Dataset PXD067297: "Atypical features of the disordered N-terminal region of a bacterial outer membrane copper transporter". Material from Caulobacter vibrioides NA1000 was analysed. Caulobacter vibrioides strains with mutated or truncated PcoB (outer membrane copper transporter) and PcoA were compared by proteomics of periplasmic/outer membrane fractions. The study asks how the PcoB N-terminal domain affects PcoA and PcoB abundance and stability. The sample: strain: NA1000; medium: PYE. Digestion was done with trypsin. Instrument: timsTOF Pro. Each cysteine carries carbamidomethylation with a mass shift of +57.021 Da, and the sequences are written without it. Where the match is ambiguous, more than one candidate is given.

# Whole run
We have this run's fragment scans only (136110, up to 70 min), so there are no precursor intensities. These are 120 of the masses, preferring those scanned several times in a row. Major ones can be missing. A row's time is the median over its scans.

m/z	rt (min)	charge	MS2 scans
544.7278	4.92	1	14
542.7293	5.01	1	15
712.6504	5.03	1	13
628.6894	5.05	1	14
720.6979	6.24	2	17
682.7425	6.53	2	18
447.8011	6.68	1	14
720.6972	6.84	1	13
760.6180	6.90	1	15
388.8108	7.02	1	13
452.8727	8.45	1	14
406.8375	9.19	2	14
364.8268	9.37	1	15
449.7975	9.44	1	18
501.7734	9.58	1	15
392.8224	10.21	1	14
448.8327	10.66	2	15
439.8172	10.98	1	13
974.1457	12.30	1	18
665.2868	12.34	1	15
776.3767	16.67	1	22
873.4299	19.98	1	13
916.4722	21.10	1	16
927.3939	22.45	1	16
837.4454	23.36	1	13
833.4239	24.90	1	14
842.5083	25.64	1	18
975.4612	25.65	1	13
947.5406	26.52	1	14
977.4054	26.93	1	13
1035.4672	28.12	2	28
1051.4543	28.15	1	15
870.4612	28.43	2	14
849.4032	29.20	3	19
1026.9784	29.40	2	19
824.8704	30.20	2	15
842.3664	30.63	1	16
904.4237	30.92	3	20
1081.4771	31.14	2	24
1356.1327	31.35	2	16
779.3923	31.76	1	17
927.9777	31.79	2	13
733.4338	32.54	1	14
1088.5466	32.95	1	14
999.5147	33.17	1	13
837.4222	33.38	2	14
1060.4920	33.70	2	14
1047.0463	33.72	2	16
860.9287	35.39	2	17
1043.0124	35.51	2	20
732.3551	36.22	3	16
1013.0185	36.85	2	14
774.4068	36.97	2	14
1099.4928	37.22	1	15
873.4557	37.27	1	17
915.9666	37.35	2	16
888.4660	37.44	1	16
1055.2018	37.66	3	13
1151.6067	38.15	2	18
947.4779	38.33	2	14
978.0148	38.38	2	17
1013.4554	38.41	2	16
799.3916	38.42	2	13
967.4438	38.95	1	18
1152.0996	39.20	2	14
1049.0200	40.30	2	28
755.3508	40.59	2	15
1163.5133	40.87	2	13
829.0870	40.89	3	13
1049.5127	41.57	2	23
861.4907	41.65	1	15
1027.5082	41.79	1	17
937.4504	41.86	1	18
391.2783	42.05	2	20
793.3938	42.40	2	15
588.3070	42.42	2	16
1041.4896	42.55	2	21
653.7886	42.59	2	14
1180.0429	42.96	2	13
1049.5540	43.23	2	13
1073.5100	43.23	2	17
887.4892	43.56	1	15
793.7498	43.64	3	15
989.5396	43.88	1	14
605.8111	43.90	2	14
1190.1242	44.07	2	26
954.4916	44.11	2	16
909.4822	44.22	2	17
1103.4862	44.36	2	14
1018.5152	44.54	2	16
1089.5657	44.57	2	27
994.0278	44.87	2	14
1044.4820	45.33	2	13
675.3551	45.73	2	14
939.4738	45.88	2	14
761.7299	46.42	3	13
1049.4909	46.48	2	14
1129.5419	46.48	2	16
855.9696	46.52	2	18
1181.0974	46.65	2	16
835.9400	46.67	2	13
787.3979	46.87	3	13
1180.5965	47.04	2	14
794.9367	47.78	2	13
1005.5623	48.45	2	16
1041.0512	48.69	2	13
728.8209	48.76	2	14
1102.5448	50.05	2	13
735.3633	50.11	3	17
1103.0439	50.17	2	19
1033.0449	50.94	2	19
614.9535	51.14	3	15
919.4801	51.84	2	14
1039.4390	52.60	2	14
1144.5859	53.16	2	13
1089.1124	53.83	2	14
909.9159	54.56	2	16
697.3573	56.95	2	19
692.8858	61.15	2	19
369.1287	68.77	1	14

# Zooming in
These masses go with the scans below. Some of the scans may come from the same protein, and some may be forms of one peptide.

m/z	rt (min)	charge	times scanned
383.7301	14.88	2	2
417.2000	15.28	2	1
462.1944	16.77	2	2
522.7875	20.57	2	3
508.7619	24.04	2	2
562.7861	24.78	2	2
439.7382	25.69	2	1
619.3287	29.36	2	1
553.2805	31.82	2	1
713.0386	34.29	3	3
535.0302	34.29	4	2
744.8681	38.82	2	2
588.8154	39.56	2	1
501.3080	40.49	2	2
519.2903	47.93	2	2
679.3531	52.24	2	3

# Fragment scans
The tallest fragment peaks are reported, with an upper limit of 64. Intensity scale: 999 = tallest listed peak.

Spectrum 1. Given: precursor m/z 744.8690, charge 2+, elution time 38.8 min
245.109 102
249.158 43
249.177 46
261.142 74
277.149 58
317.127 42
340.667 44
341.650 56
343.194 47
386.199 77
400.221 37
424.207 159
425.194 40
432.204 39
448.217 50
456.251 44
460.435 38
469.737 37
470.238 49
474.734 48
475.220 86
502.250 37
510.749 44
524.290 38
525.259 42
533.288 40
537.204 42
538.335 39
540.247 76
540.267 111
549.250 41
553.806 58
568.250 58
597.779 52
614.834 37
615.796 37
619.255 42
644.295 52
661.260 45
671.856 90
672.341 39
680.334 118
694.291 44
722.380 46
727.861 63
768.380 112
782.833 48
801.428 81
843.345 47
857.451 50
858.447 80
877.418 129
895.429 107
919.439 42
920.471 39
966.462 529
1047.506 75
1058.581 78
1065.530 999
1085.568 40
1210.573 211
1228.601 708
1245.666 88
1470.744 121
Annotated peaks:
* 1065.530 = b(10)
* 1228.601 = b(11)
* 966.462 = b(9)
* 1210.573 = b(11)-H2O
* 424.207 = y(3)
* 877.418 = b(8)-H2O
* 680.334 = b(6)
* 895.429 = b(8)
* 475.220 = b(9)-NH3 2+
* 1047.506 = b(10)-H2O
* 261.142 = y(2)
* 448.217 = b(8) 2+
* 474.734 = b(9)-H2O 2+
* 722.380 = y(6)
* 340.667 = b(6) 2+
* 549.250 = b(5)-H2O
* 400.221 = int LSQA
Candidate sequences:
  SHDLNLSQAVYLE (almost certain)

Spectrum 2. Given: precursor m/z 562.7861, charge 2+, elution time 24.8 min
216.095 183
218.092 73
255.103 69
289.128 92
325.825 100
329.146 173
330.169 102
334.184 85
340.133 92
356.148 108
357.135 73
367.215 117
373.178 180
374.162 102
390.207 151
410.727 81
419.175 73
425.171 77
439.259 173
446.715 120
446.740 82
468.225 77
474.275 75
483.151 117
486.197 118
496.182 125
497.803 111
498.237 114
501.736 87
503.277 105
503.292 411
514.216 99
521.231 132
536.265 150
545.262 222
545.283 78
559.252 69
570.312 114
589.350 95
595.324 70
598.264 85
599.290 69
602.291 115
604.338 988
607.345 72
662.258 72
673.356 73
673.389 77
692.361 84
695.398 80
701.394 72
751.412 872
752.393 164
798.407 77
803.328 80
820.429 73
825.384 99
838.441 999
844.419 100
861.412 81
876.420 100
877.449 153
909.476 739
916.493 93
Annotated peaks:
* 838.441 = y(7)
* 604.338 = y(5)
* 751.412 = y(6)
* 909.476 = y(8)
* 503.292 = y(4)
* 216.095 = b(2)
* 373.178 = y(3)-NH3
* 390.207 = y(3)
* 521.231 = b(5)
* 374.162 = b(4)
* 410.727 = y(7)-H2O 2+
* 357.135 = b(4)-NH3
* 820.429 = y(7)-H2O
Candidate sequences:
  TNASFTLTNR (almost certain)

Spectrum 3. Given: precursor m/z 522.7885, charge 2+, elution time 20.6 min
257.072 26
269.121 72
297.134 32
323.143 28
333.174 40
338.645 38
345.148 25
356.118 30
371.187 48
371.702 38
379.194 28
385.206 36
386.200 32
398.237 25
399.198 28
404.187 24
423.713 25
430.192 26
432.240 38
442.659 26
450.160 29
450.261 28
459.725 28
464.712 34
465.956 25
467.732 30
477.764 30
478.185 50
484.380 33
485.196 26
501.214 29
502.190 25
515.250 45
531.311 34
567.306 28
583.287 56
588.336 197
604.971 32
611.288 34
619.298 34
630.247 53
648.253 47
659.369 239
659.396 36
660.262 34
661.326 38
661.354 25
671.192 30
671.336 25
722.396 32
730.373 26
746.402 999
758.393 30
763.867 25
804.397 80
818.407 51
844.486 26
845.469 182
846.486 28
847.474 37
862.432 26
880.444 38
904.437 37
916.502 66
Annotated peaks:
* 746.402 = y(8)
* 659.369 = y(7)
* 588.336 = y(6)
* 845.469 = y(9)
* 916.502 = y(10)
* 432.240 = y(4)
* 880.444 = b(11)-H2O
* 385.206 = int VDVA
* 531.311 = y(5)
* 386.200 = b(5)
Candidate sequences:
  AGAVSAGVDVAK (almost certain)

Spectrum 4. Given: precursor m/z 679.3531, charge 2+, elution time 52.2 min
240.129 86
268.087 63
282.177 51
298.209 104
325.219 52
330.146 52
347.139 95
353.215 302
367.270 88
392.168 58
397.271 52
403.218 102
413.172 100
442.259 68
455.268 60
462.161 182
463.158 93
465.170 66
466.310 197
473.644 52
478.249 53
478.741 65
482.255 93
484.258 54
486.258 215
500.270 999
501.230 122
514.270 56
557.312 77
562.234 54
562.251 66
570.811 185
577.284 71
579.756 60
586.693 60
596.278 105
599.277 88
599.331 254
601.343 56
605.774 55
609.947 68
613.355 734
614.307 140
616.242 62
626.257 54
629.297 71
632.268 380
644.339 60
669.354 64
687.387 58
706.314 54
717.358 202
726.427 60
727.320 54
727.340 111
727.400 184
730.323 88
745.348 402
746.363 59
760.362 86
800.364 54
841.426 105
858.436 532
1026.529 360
Annotated peaks:
* 500.270 = y(5)
* 613.355 = y(6)
* 858.436 = b(8)
* 745.348 = b(7)
* 632.268 = b(6)
* 1026.529 = b(10)
* 353.215 = int PALA
* 717.358 = a(7)
* 462.161 = b(4)
* 727.340 = b(7)-H2O
* 298.209 = int AII
* 403.218 = y(4)
* 347.139 = b(3)
* 482.255 = y(5)-H2O
* 726.427 = y(7)
Candidate sequences:
  MQSDVAIIPALAE (almost certain)

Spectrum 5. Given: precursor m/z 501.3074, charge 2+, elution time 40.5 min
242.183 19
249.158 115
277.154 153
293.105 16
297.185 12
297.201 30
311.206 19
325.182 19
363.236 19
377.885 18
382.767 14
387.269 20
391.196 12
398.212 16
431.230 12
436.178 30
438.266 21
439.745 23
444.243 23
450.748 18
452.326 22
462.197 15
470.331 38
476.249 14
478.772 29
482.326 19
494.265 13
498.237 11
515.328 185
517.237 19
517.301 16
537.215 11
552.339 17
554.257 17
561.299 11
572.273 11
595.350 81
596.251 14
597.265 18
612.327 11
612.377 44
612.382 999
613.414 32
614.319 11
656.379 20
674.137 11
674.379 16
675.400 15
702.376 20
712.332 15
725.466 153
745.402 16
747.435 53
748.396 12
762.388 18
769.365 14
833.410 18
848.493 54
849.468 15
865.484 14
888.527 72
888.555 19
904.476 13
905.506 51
Annotated peaks:
* 612.382 = y(6)
* 515.328 = y(5)
* 277.154 = b(2)
* 725.466 = y(7)
* 249.158 = a(2)
* 595.350 = y(6)-NH3
* 888.527 = y(8)
* 438.266 = int PGAVL
* 387.269 = y(3)
* 363.236 = y(7) 2+
* 431.230 = int YIPG
Candidate sequences:
  LYIPGAVLR (almost certain)

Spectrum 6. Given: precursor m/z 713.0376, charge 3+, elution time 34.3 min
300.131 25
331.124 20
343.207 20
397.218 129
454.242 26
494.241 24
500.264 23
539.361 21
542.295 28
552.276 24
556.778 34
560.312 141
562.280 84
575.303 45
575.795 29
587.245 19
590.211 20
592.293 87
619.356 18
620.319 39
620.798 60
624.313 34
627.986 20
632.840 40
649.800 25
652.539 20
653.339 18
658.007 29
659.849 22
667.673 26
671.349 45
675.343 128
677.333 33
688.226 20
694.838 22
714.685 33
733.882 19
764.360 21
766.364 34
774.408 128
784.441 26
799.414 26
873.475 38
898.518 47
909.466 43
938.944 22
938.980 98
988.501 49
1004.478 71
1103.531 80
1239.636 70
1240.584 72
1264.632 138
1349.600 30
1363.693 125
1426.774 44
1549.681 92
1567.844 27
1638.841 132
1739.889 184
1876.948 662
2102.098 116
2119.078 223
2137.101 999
Annotated peaks:
* 2137.101 = precursor
* 1876.948 = y(17)
* 1739.889 = y(16)
* 560.312 = y(5)
* 1264.632 = b(11)
* 1638.841 = y(15)
* 675.343 = y(6)
* 774.408 = y(7)
* 1363.693 = b(12)
* 938.980 = y(17) 2+
* 1103.531 = y(10)
* 1240.584 = y(11)
* 620.798 = y(11) 2+
* 988.501 = y(9)
* 671.349 = b(6)
* 575.303 = b(10) 2+
* 873.475 = y(8)
* 677.333 = y(12) 2+
* 542.295 = y(5)-H2O
* 784.441 = b(7)
* 552.276 = y(10) 2+
* 733.882 = y(13) 2+
* 653.339 = b(6)-H2O
Candidate sequences:
  FIHTATLLHDDVVDGSQLR (almost certain)

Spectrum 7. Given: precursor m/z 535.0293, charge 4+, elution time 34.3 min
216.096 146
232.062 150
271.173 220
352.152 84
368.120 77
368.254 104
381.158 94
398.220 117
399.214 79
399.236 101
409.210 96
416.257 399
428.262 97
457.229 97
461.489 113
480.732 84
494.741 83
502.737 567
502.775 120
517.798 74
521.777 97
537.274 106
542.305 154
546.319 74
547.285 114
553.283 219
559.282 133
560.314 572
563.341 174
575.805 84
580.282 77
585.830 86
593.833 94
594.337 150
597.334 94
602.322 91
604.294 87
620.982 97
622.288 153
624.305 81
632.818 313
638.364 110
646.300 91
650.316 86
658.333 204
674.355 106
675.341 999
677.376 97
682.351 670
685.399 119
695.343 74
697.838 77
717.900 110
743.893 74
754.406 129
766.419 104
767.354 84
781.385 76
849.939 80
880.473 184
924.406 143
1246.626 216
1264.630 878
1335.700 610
Same neutral mass as scan 6, in a different charge state and at about the same time. Shared peaks include scan 6's b(11), y(5) and y(6).
Annotated peaks:
* 675.341 = y(6)
* 1264.630 = b(11)
* 682.351 = b(12) 2+
* 560.314 = y(5)
* 416.257 = y(3)
* 632.818 = b(11) 2+
* 271.173 = y(2)-NH3
* 1246.626 = b(11)-H2O
* 542.305 = y(5)-H2O
* 216.096 = int SQ
* 398.220 = b(3)
* 766.419 = b(7)-H2O
* 399.236 = y(3)-NH3
* 368.120 = int HDD
Candidate sequences:
  FIHTATLLHDDVVDGSQLR (highly likely)

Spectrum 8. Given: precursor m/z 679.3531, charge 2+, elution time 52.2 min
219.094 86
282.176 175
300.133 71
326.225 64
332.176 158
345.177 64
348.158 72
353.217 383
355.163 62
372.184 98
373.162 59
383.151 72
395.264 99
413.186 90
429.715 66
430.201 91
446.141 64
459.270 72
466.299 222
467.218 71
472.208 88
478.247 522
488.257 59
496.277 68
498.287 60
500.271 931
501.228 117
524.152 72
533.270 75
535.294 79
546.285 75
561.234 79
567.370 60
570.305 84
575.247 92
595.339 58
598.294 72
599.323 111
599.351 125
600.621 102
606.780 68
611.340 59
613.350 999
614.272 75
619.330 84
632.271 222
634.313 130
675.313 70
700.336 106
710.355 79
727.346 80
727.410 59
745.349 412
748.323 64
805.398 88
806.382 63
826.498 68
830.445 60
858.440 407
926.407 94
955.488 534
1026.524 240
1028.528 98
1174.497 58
The same precursor as scan 4 and at about the same time. Recurring here: that scan's b(6), b(7), b(8), b(10), y(5) and y(6).
Annotated peaks:
* 613.350 = y(6)
* 500.271 = y(5)
* 955.488 = b(9)
* 745.349 = b(7)
* 858.440 = b(8)
* 353.217 = int PALA
* 1026.524 = b(10)
* 632.271 = b(6)
* 332.176 = y(3)
* 395.264 = int AIIP
* 219.094 = y(2)
* 727.346 = b(7)-H2O
* 561.234 = b(5)
* 614.272 = b(6)-H2O
* 830.445 = a(8)
* 595.339 = y(6)-H2O
Candidate sequences:
  MQSDVAIIPALAE (almost certain)

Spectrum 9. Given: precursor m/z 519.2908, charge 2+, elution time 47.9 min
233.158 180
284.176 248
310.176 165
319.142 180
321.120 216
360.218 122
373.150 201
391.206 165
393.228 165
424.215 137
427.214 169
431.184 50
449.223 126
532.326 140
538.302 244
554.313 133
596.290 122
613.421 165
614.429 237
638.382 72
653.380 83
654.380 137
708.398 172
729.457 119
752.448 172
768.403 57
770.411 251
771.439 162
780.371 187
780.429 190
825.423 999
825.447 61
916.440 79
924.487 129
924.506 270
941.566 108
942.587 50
Annotated peaks:
* 825.423 = y(7)
* 393.228 = y(3)
* 924.487 = y(8)
* 653.380 = y(5)
* 768.403 = y(6)
Candidate sequences:
  LVGDFLFAR (almost certain)

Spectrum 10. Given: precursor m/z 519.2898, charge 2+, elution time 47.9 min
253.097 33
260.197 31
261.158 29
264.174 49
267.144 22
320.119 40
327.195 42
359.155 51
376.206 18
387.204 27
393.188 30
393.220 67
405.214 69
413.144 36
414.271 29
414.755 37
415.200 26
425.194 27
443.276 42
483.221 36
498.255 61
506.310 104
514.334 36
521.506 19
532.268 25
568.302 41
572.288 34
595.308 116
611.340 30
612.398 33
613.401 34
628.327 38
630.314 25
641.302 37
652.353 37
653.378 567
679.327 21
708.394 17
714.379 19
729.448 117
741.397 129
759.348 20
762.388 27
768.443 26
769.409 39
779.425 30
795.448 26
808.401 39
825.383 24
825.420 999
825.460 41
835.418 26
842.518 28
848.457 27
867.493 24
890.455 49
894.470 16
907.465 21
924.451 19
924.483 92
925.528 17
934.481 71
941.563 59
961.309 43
Same precursor as scan 9 and at about the same time. The peaks in common include scan 9's y(3), y(5), y(7) and y(8).
Annotated peaks:
* 825.420 = y(7)
* 653.378 = y(5)
* 506.310 = y(4)
* 924.483 = y(8)
* 393.220 = y(3)
* 327.195 = y(5) 2+
* 808.401 = y(7)-NH3
* 261.158 = int FL
* 532.268 = b(5)
* 907.465 = y(8)-NH3
Candidate sequences:
  LVGDFLFAR (almost certain)

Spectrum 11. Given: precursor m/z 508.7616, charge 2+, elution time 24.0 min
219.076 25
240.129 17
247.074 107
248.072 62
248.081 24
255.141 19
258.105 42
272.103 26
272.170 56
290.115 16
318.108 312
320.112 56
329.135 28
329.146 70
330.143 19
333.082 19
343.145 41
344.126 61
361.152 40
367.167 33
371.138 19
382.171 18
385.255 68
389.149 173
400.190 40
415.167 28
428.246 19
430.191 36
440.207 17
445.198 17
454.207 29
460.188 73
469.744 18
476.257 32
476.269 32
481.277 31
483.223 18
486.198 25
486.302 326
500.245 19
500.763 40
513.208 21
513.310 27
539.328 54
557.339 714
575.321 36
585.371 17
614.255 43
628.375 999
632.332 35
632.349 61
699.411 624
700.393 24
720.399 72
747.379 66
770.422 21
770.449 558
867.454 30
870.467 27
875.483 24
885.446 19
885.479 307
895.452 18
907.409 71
Annotated peaks:
* 628.375 = y(6)
* 557.339 = y(5)
* 699.411 = y(7)
* 770.449 = y(8)
* 486.302 = y(4)
* 318.108 = b(3)
* 885.479 = y(9)
* 389.149 = b(4)
* 247.074 = b(2)
* 460.188 = b(5)
* 329.146 = int DAAA
* 385.255 = y(3)
* 272.170 = y(2)
* 539.328 = y(5)-H2O
* 614.255 = b(7)-H2O
* 258.105 = int DAA
* 361.152 = a(4)
* 219.076 = a(2)
* 513.208 = b(6)-H2O
* 371.138 = b(4)-H2O
* 500.245 = precursor-NH3 2+
* 255.141 = y(2)-NH3
* 290.115 = a(3)
Candidate sequences:
  MDAAAATLPR (almost certain)

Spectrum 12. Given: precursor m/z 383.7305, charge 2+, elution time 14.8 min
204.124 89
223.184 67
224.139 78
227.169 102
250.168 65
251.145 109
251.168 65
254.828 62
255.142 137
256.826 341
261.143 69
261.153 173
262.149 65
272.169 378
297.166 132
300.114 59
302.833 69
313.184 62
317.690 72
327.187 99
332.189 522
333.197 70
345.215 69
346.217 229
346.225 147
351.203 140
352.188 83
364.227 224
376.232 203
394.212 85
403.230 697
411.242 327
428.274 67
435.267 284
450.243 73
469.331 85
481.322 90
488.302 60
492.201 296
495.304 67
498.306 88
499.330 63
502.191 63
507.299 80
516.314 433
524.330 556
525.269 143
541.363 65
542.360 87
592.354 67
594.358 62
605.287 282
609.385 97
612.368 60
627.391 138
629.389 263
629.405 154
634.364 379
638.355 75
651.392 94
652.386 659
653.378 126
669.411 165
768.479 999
Annotated peaks:
* 403.230 = y(5)
* 332.189 = y(4)
* 516.314 = y(6)
* 435.267 = b(4)
* 364.227 = b(3)
* 261.153 = y(3)
* 629.405 = y(7)
* 346.225 = b(3)-H2O
* 251.145 = b(2)
* 313.184 = int IAAG
* 488.302 = b(5)-H2O
* 612.368 = y(7)-NH3
Candidate sequences:
  HLIAAGGK (almost certain)

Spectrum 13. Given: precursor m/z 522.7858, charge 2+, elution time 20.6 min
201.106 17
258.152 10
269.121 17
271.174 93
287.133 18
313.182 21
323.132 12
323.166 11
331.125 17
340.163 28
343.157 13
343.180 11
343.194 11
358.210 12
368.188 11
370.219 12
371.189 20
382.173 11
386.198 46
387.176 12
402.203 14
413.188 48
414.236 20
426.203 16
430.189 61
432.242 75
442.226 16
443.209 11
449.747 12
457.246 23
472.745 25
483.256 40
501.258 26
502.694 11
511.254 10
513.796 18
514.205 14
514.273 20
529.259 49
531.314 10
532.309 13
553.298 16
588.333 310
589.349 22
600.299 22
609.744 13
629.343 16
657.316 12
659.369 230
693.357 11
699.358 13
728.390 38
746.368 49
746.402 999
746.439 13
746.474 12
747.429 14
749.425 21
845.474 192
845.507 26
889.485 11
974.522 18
Same precursor as scan 3 and at about the same time. Shared peaks include scan 3's b(5), y(4), y(5), y(6), y(7), y(8) and y(9).
Annotated peaks:
* 746.402 = y(8)
* 588.333 = y(6)
* 659.369 = y(7)
* 845.474 = y(9)
* 432.242 = y(4)
* 386.198 = b(5)
* 728.390 = y(8)-H2O
* 457.246 = b(6)
* 414.236 = y(4)-H2O
* 514.273 = precursor-NH3 2+
* 371.189 = int GVDV
* 343.157 = int AGVD
* 449.747 = y(10)-H2O 2+
* 358.210 = a(5)
* 368.188 = b(5)-H2O
* 531.314 = y(5)
Candidate sequences:
  AGAVSAGVDVAK (almost certain)

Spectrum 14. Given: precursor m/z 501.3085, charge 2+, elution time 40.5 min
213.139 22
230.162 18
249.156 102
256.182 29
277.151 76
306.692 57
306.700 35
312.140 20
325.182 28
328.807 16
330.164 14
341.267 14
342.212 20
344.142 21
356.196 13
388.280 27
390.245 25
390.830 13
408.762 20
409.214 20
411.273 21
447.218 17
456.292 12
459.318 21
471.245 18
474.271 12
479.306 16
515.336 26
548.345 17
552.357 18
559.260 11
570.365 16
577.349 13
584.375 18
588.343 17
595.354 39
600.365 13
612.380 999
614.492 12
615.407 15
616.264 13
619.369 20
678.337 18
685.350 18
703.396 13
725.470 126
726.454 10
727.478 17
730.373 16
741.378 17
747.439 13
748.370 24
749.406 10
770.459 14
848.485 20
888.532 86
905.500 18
The same precursor as scan 5 and at about the same time. Recurring here: scan 5's b(2), y(5), y(6), y(7) and y(8).
Annotated peaks:
* 612.380 = y(6)
* 725.470 = y(7)
* 249.156 = a(2)
* 888.532 = y(8)
* 277.151 = b(2)
* 306.692 = y(6) 2+
* 595.354 = y(6)-NH3
* 515.336 = y(5)
* 390.245 = b(3)
Candidate sequences:
  LYIPGAVLR (highly likely)

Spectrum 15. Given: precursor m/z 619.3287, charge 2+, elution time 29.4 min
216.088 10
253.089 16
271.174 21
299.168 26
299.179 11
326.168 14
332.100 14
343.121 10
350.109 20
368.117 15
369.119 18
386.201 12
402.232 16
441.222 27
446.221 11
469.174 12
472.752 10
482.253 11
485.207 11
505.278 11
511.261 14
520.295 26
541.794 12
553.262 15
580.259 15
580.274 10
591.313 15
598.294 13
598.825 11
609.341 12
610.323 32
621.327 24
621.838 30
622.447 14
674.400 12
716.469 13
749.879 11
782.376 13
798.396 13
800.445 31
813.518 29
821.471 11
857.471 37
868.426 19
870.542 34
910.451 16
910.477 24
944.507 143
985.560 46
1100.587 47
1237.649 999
Annotated peaks:
* 1237.649 = precursor
* 1100.587 = y(10)
* 985.560 = y(9)
* 870.542 = y(8)
* 610.323 = precursor-H2O 2+
* 813.518 = y(7)
* 350.109 = b(3)-H2O
* 253.089 = b(2)
* 368.117 = b(3)
* 716.469 = y(6)
* 541.794 = y(10)-H2O 2+
* 472.752 = b(9)-H2O 2+
Candidate sequences:
  HDDGPTILLTR (highly likely)

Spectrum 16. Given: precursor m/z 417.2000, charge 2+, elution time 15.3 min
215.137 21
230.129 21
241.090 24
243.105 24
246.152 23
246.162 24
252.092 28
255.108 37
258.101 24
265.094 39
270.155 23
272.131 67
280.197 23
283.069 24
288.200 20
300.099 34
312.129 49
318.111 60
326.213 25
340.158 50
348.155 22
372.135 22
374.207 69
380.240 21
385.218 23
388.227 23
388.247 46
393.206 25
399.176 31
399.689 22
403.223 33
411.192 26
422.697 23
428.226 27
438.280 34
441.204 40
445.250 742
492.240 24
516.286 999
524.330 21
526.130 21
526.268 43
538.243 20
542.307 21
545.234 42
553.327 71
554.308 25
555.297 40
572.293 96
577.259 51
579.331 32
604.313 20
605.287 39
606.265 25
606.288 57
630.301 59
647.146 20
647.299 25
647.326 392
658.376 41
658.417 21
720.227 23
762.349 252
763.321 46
Annotated peaks:
* 516.286 = y(5)
* 445.250 = y(4)
* 647.326 = y(6)
* 762.349 = y(7)
* 272.131 = y(2)-NH3
* 318.111 = b(3)
* 630.301 = y(6)-NH3
* 545.234 = b(6)
* 300.099 = b(3)-H2O
* 428.226 = y(4)-NH3
* 388.227 = y(3)
Candidate sequences:
  ADMAGVNR (almost certain)

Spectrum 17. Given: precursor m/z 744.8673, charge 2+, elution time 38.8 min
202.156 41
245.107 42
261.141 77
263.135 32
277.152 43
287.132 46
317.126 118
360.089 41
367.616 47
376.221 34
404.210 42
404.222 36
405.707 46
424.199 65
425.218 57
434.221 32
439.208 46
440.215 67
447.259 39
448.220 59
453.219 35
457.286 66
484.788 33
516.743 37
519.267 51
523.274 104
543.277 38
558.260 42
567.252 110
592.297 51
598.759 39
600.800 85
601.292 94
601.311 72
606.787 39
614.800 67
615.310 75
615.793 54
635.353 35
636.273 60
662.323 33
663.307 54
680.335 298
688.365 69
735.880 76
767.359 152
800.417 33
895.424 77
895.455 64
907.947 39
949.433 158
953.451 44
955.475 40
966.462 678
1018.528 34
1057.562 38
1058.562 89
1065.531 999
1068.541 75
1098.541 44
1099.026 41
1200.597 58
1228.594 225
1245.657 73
Same precursor as scan 1 and at about the same time. The peaks in common include that scan's b(6), b(8), b(8) 2+, b(9), b(10), b(11) and y(2).
Annotated peaks:
* 1065.531 = b(10)
* 966.462 = b(9)
* 680.335 = b(6)
* 1228.594 = b(11)
* 949.433 = b(9)-NH3
* 567.252 = b(5)
* 523.274 = y(4)
* 261.141 = y(2)
* 895.424 = b(8)
* 614.800 = b(11) 2+
* 448.220 = b(8) 2+
* 1200.597 = a(11)
* 663.307 = b(6)-NH3
* 287.132 = int SQA
* 439.208 = b(8)-H2O 2+
* 277.152 = int YL
* 447.259 = int AVYL
* 376.221 = int VYL
* 1018.528 = y(9)-H2O
* 662.323 = b(6)-H2O
Candidate sequences:
  SHDLNLSQAVYLE (almost certain)

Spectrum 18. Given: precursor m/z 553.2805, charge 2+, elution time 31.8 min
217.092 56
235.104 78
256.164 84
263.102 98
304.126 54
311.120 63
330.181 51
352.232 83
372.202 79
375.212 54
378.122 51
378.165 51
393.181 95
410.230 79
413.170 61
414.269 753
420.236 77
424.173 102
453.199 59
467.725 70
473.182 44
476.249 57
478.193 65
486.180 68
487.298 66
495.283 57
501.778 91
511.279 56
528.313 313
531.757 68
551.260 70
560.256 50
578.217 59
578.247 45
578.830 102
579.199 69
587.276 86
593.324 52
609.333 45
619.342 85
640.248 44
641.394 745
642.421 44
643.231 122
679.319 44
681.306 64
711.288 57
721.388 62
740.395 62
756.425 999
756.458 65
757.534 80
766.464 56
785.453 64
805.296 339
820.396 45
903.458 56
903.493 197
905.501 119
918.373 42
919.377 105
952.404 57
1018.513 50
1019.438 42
Annotated peaks:
* 756.425 = y(7)
* 414.269 = y(4)
* 641.394 = y(6)
* 528.313 = y(5)
* 903.493 = y(8)
* 263.102 = int DF
* 511.279 = y(5)-NH3
* 1018.513 = y(9)
* 578.247 = b(5)
Candidate sequences:
  SDFDLNPGLK (almost certain)

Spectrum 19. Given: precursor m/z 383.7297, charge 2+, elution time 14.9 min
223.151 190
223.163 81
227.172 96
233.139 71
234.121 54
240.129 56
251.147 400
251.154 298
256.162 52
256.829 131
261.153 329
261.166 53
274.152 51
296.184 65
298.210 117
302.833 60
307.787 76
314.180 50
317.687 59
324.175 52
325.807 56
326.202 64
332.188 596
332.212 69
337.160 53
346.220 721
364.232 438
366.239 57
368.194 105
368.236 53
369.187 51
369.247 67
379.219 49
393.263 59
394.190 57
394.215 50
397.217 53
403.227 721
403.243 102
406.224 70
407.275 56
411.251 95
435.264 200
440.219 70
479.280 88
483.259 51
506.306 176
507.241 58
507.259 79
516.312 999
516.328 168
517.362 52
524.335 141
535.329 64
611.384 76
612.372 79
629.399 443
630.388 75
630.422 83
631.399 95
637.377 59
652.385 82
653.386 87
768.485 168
The same precursor as scan 12 and at about the same time. Recurring here: that scan's b(2), b(3), b(4), y(3), y(4), y(5), y(6) and y(7).
Annotated peaks:
* 516.312 = y(6)
* 403.227 = y(5)
* 346.220 = b(3)-H2O
* 332.188 = y(4)
* 629.399 = y(7)
* 364.232 = b(3)
* 251.147 = b(2)
* 261.153 = y(3)
* 435.264 = b(4)
* 223.151 = a(2)
* 506.306 = b(5)
* 298.210 = int LIA
* 227.172 = int LI
* 612.372 = y(7)-NH3
* 233.139 = b(2)-H2O
* 369.247 = int LIAA
* 407.275 = a(4)
* 256.162 = int IAA
* 314.180 = y(4)-H2O
Candidate sequences:
  HLIAAGGK (almost certain)

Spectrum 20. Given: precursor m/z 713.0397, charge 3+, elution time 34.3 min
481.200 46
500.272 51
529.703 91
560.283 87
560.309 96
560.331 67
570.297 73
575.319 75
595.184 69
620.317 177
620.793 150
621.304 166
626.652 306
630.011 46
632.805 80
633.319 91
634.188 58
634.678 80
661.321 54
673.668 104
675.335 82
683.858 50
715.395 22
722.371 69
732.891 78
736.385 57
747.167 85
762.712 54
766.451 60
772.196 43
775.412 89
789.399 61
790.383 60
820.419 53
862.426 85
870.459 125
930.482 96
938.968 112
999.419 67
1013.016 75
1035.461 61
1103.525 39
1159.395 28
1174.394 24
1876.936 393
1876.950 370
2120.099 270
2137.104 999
The same precursor as scan 6 and at about the same time. Shared peaks include scan 6's y(5), y(6), y(10), y(11) 2+, y(17) and y(17) 2+.
Annotated peaks:
* 1876.950 = y(17)
* 620.793 = y(11) 2+
* 938.968 = y(17) 2+
* 560.309 = y(5)
* 675.335 = y(6)
* 570.297 = b(5)
* 789.399 = b(14) 2+
* 481.200 = int LHDD
* 1103.525 = y(10)
Candidate sequences:
  FIHTATLLHDDVVDGSQLR (highly likely)

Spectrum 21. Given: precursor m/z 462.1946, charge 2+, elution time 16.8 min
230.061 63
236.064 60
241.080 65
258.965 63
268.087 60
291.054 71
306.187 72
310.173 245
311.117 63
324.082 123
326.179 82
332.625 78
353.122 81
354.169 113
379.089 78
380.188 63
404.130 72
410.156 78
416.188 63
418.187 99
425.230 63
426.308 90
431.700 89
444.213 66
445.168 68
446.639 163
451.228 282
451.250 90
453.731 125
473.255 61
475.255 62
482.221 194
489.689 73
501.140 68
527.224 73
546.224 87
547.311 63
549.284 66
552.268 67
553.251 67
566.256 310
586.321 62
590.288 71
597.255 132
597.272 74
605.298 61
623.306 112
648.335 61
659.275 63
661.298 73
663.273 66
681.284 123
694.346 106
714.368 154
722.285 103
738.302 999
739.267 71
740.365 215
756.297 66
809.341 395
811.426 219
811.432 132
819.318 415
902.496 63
Annotated peaks:
* 738.302 = y(6)
* 809.341 = y(7)
* 566.256 = y(4)
* 451.228 = y(3)
* 681.284 = y(5)
* 663.273 = y(5)-H2O
Candidate sequences:
  NAGDDFRE (almost certain)

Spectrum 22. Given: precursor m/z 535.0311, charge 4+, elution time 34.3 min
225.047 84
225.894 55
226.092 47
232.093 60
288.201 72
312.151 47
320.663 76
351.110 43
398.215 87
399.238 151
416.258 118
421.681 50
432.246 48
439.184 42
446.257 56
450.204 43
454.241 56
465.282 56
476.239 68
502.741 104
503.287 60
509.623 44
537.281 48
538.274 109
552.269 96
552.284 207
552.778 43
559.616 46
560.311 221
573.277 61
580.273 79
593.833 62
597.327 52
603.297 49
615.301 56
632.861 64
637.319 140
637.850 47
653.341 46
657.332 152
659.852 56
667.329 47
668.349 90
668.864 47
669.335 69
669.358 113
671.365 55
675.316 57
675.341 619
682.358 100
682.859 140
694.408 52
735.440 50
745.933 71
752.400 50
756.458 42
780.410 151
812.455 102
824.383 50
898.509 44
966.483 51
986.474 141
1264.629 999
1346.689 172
Same neutral mass as scan 6, in a different charge state and at about the same time. The peaks in common include scan 6's b(6), b(11), y(5), y(6) and y(10) 2+.
Annotated peaks:
* 1264.629 = b(11)
* 675.341 = y(6)
* 560.311 = y(5)
* 552.284 = b(5)-H2O
* 657.332 = y(6)-H2O
* 399.238 = y(3)-NH3
* 780.410 = b(14)-H2O 2+
* 682.859 = b(12) 2+ iso1
* 416.258 = y(3)
* 682.358 = b(12) 2+
* 552.269 = y(10) 2+
* 668.349 = y(12)-H2O 2+
* 398.215 = b(3)
* 288.201 = y(2)
* 503.287 = y(4)
* 465.282 = int TLLH
* 671.365 = b(6)
* 653.341 = b(6)-H2O
Candidate sequences:
  FIHTATLLHDDVVDGSQLR (almost certain)

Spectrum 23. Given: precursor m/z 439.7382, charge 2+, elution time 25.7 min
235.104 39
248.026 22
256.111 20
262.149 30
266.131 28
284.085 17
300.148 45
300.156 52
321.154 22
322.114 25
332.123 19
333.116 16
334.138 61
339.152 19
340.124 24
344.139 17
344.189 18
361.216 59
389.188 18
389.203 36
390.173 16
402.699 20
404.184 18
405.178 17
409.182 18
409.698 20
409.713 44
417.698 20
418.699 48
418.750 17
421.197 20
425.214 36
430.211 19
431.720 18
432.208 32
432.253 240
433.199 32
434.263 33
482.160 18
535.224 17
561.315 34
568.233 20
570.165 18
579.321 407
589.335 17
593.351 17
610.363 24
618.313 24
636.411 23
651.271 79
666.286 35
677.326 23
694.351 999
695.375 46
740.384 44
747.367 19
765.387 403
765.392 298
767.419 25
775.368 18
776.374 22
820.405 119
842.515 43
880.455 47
Annotated peaks:
* 694.351 = y(6)
* 579.321 = y(5)
* 765.387 = y(7)
* 432.253 = y(4)
* 334.138 = int ADF
* 361.216 = y(3)
* 300.156 = b(3)
* 561.315 = y(5)-H2O
* 262.149 = y(2)
* 677.326 = y(6)-NH3
* 747.367 = y(7)-H2O
* 344.189 = y(3)-NH3
Candidate sequences:
  LADFAVSR (almost certain)

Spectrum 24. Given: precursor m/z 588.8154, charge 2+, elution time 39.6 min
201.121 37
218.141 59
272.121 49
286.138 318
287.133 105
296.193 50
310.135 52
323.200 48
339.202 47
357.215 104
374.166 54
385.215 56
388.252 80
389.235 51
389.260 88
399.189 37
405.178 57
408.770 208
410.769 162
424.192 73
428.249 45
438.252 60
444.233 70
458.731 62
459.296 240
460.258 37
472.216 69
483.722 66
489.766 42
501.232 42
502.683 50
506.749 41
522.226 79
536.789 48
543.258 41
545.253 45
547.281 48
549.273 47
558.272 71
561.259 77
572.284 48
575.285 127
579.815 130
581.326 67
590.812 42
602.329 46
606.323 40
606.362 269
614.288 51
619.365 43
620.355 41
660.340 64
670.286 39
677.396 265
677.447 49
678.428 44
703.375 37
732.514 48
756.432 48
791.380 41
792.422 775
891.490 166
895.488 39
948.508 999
Annotated peaks:
* 948.508 = y(10)
* 792.422 = y(8)
* 286.138 = b(3)
* 606.362 = y(6)
* 677.396 = y(7)
* 459.296 = y(5)
* 891.490 = y(9)
* 579.815 = precursor-H2O 2+
* 357.215 = a(4)
* 388.252 = y(4)
* 405.178 = int DAFA
* 385.215 = b(4)
* 272.121 = int GVD
* 339.202 = y(7) 2+
* 201.121 = a(2)
Candidate sequences:
  DLGVDAFAVAAK (almost certain)

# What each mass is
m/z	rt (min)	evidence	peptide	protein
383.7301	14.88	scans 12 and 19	HLIAAGGK	Octaprenyl diphosphate synthase (A0A0H3C986)
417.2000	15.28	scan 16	ADMAGVNR	Octaprenyl diphosphate synthase (A0A0H3C986)
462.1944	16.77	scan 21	NAGDDFRE	Octaprenyl diphosphate synthase (A0A0H3C986)
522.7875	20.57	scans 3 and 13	AGAVSAGVDVAK	Octaprenyl diphosphate synthase (A0A0H3C986)
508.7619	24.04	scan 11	MDAAAATLPR	Octaprenyl diphosphate synthase (A0A0H3C986)
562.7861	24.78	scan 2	TNASFTLTNR	M14 peptidase-family protein (A0A0H3C6B8)
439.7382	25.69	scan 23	LADFAVSR	Octaprenyl diphosphate synthase (A0A0H3C986)
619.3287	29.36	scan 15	HDDGPTILLTR	CoA pyrophosphatase (A0A0H3C5T9)
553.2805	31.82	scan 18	SDFDLNPGLK	CoA pyrophosphatase (A0A0H3C5T9)
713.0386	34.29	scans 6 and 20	FIHTATLLHDDVVDGSQLR	Octaprenyl diphosphate synthase (A0A0H3C986)
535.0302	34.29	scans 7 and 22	FIHTATLLHDDVVDGSQLR	Octaprenyl diphosphate synthase (A0A0H3C986)
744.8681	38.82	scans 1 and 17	SHDLNLSQAVYLE	Octaprenyl diphosphate synthase (A0A0H3C986)
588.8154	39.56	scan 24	DLGVDAFAVAAK	M14 peptidase-family protein (A0A0H3C6B8)
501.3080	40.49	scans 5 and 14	LYIPGAVLR	M14 peptidase-family protein (A0A0H3C6B8)
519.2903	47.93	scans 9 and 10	LVGDFLFAR	Octaprenyl diphosphate synthase (A0A0H3C986)
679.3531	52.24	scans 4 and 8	MQSDVAIIPALAE	Octaprenyl diphosphate synthase (A0A0H3C986)

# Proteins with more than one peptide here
- Scans 1, 3, 4, 6, 7, 8, 9, 10, 11, 12, 13, 16, 17, 19, 20, 21, 22 and 23: 10 peptides of Octaprenyl diphosphate synthase (CCNA_02198, A0A0H3C986). These scans cover residues 1-10, 24-31, 37-57, 87-105, 122-130, 165-177, 193-204, 238-245 and 327-334 of its 336 residues.
- Scans 2, 5, 14 and 24: 3 peptides of M14 peptidase-family protein (CCNA_01036, A0A0H3C6B8). These scans cover residues 613-622, 667-678 and 833-841 of its 949 residues.
- Scans 15 and 18: 2 peptides of CoA pyrophosphatase (CCNA_00412, A0A0H3C5T9). These scans cover residues 30-39 and 58-68 of its 216 residues.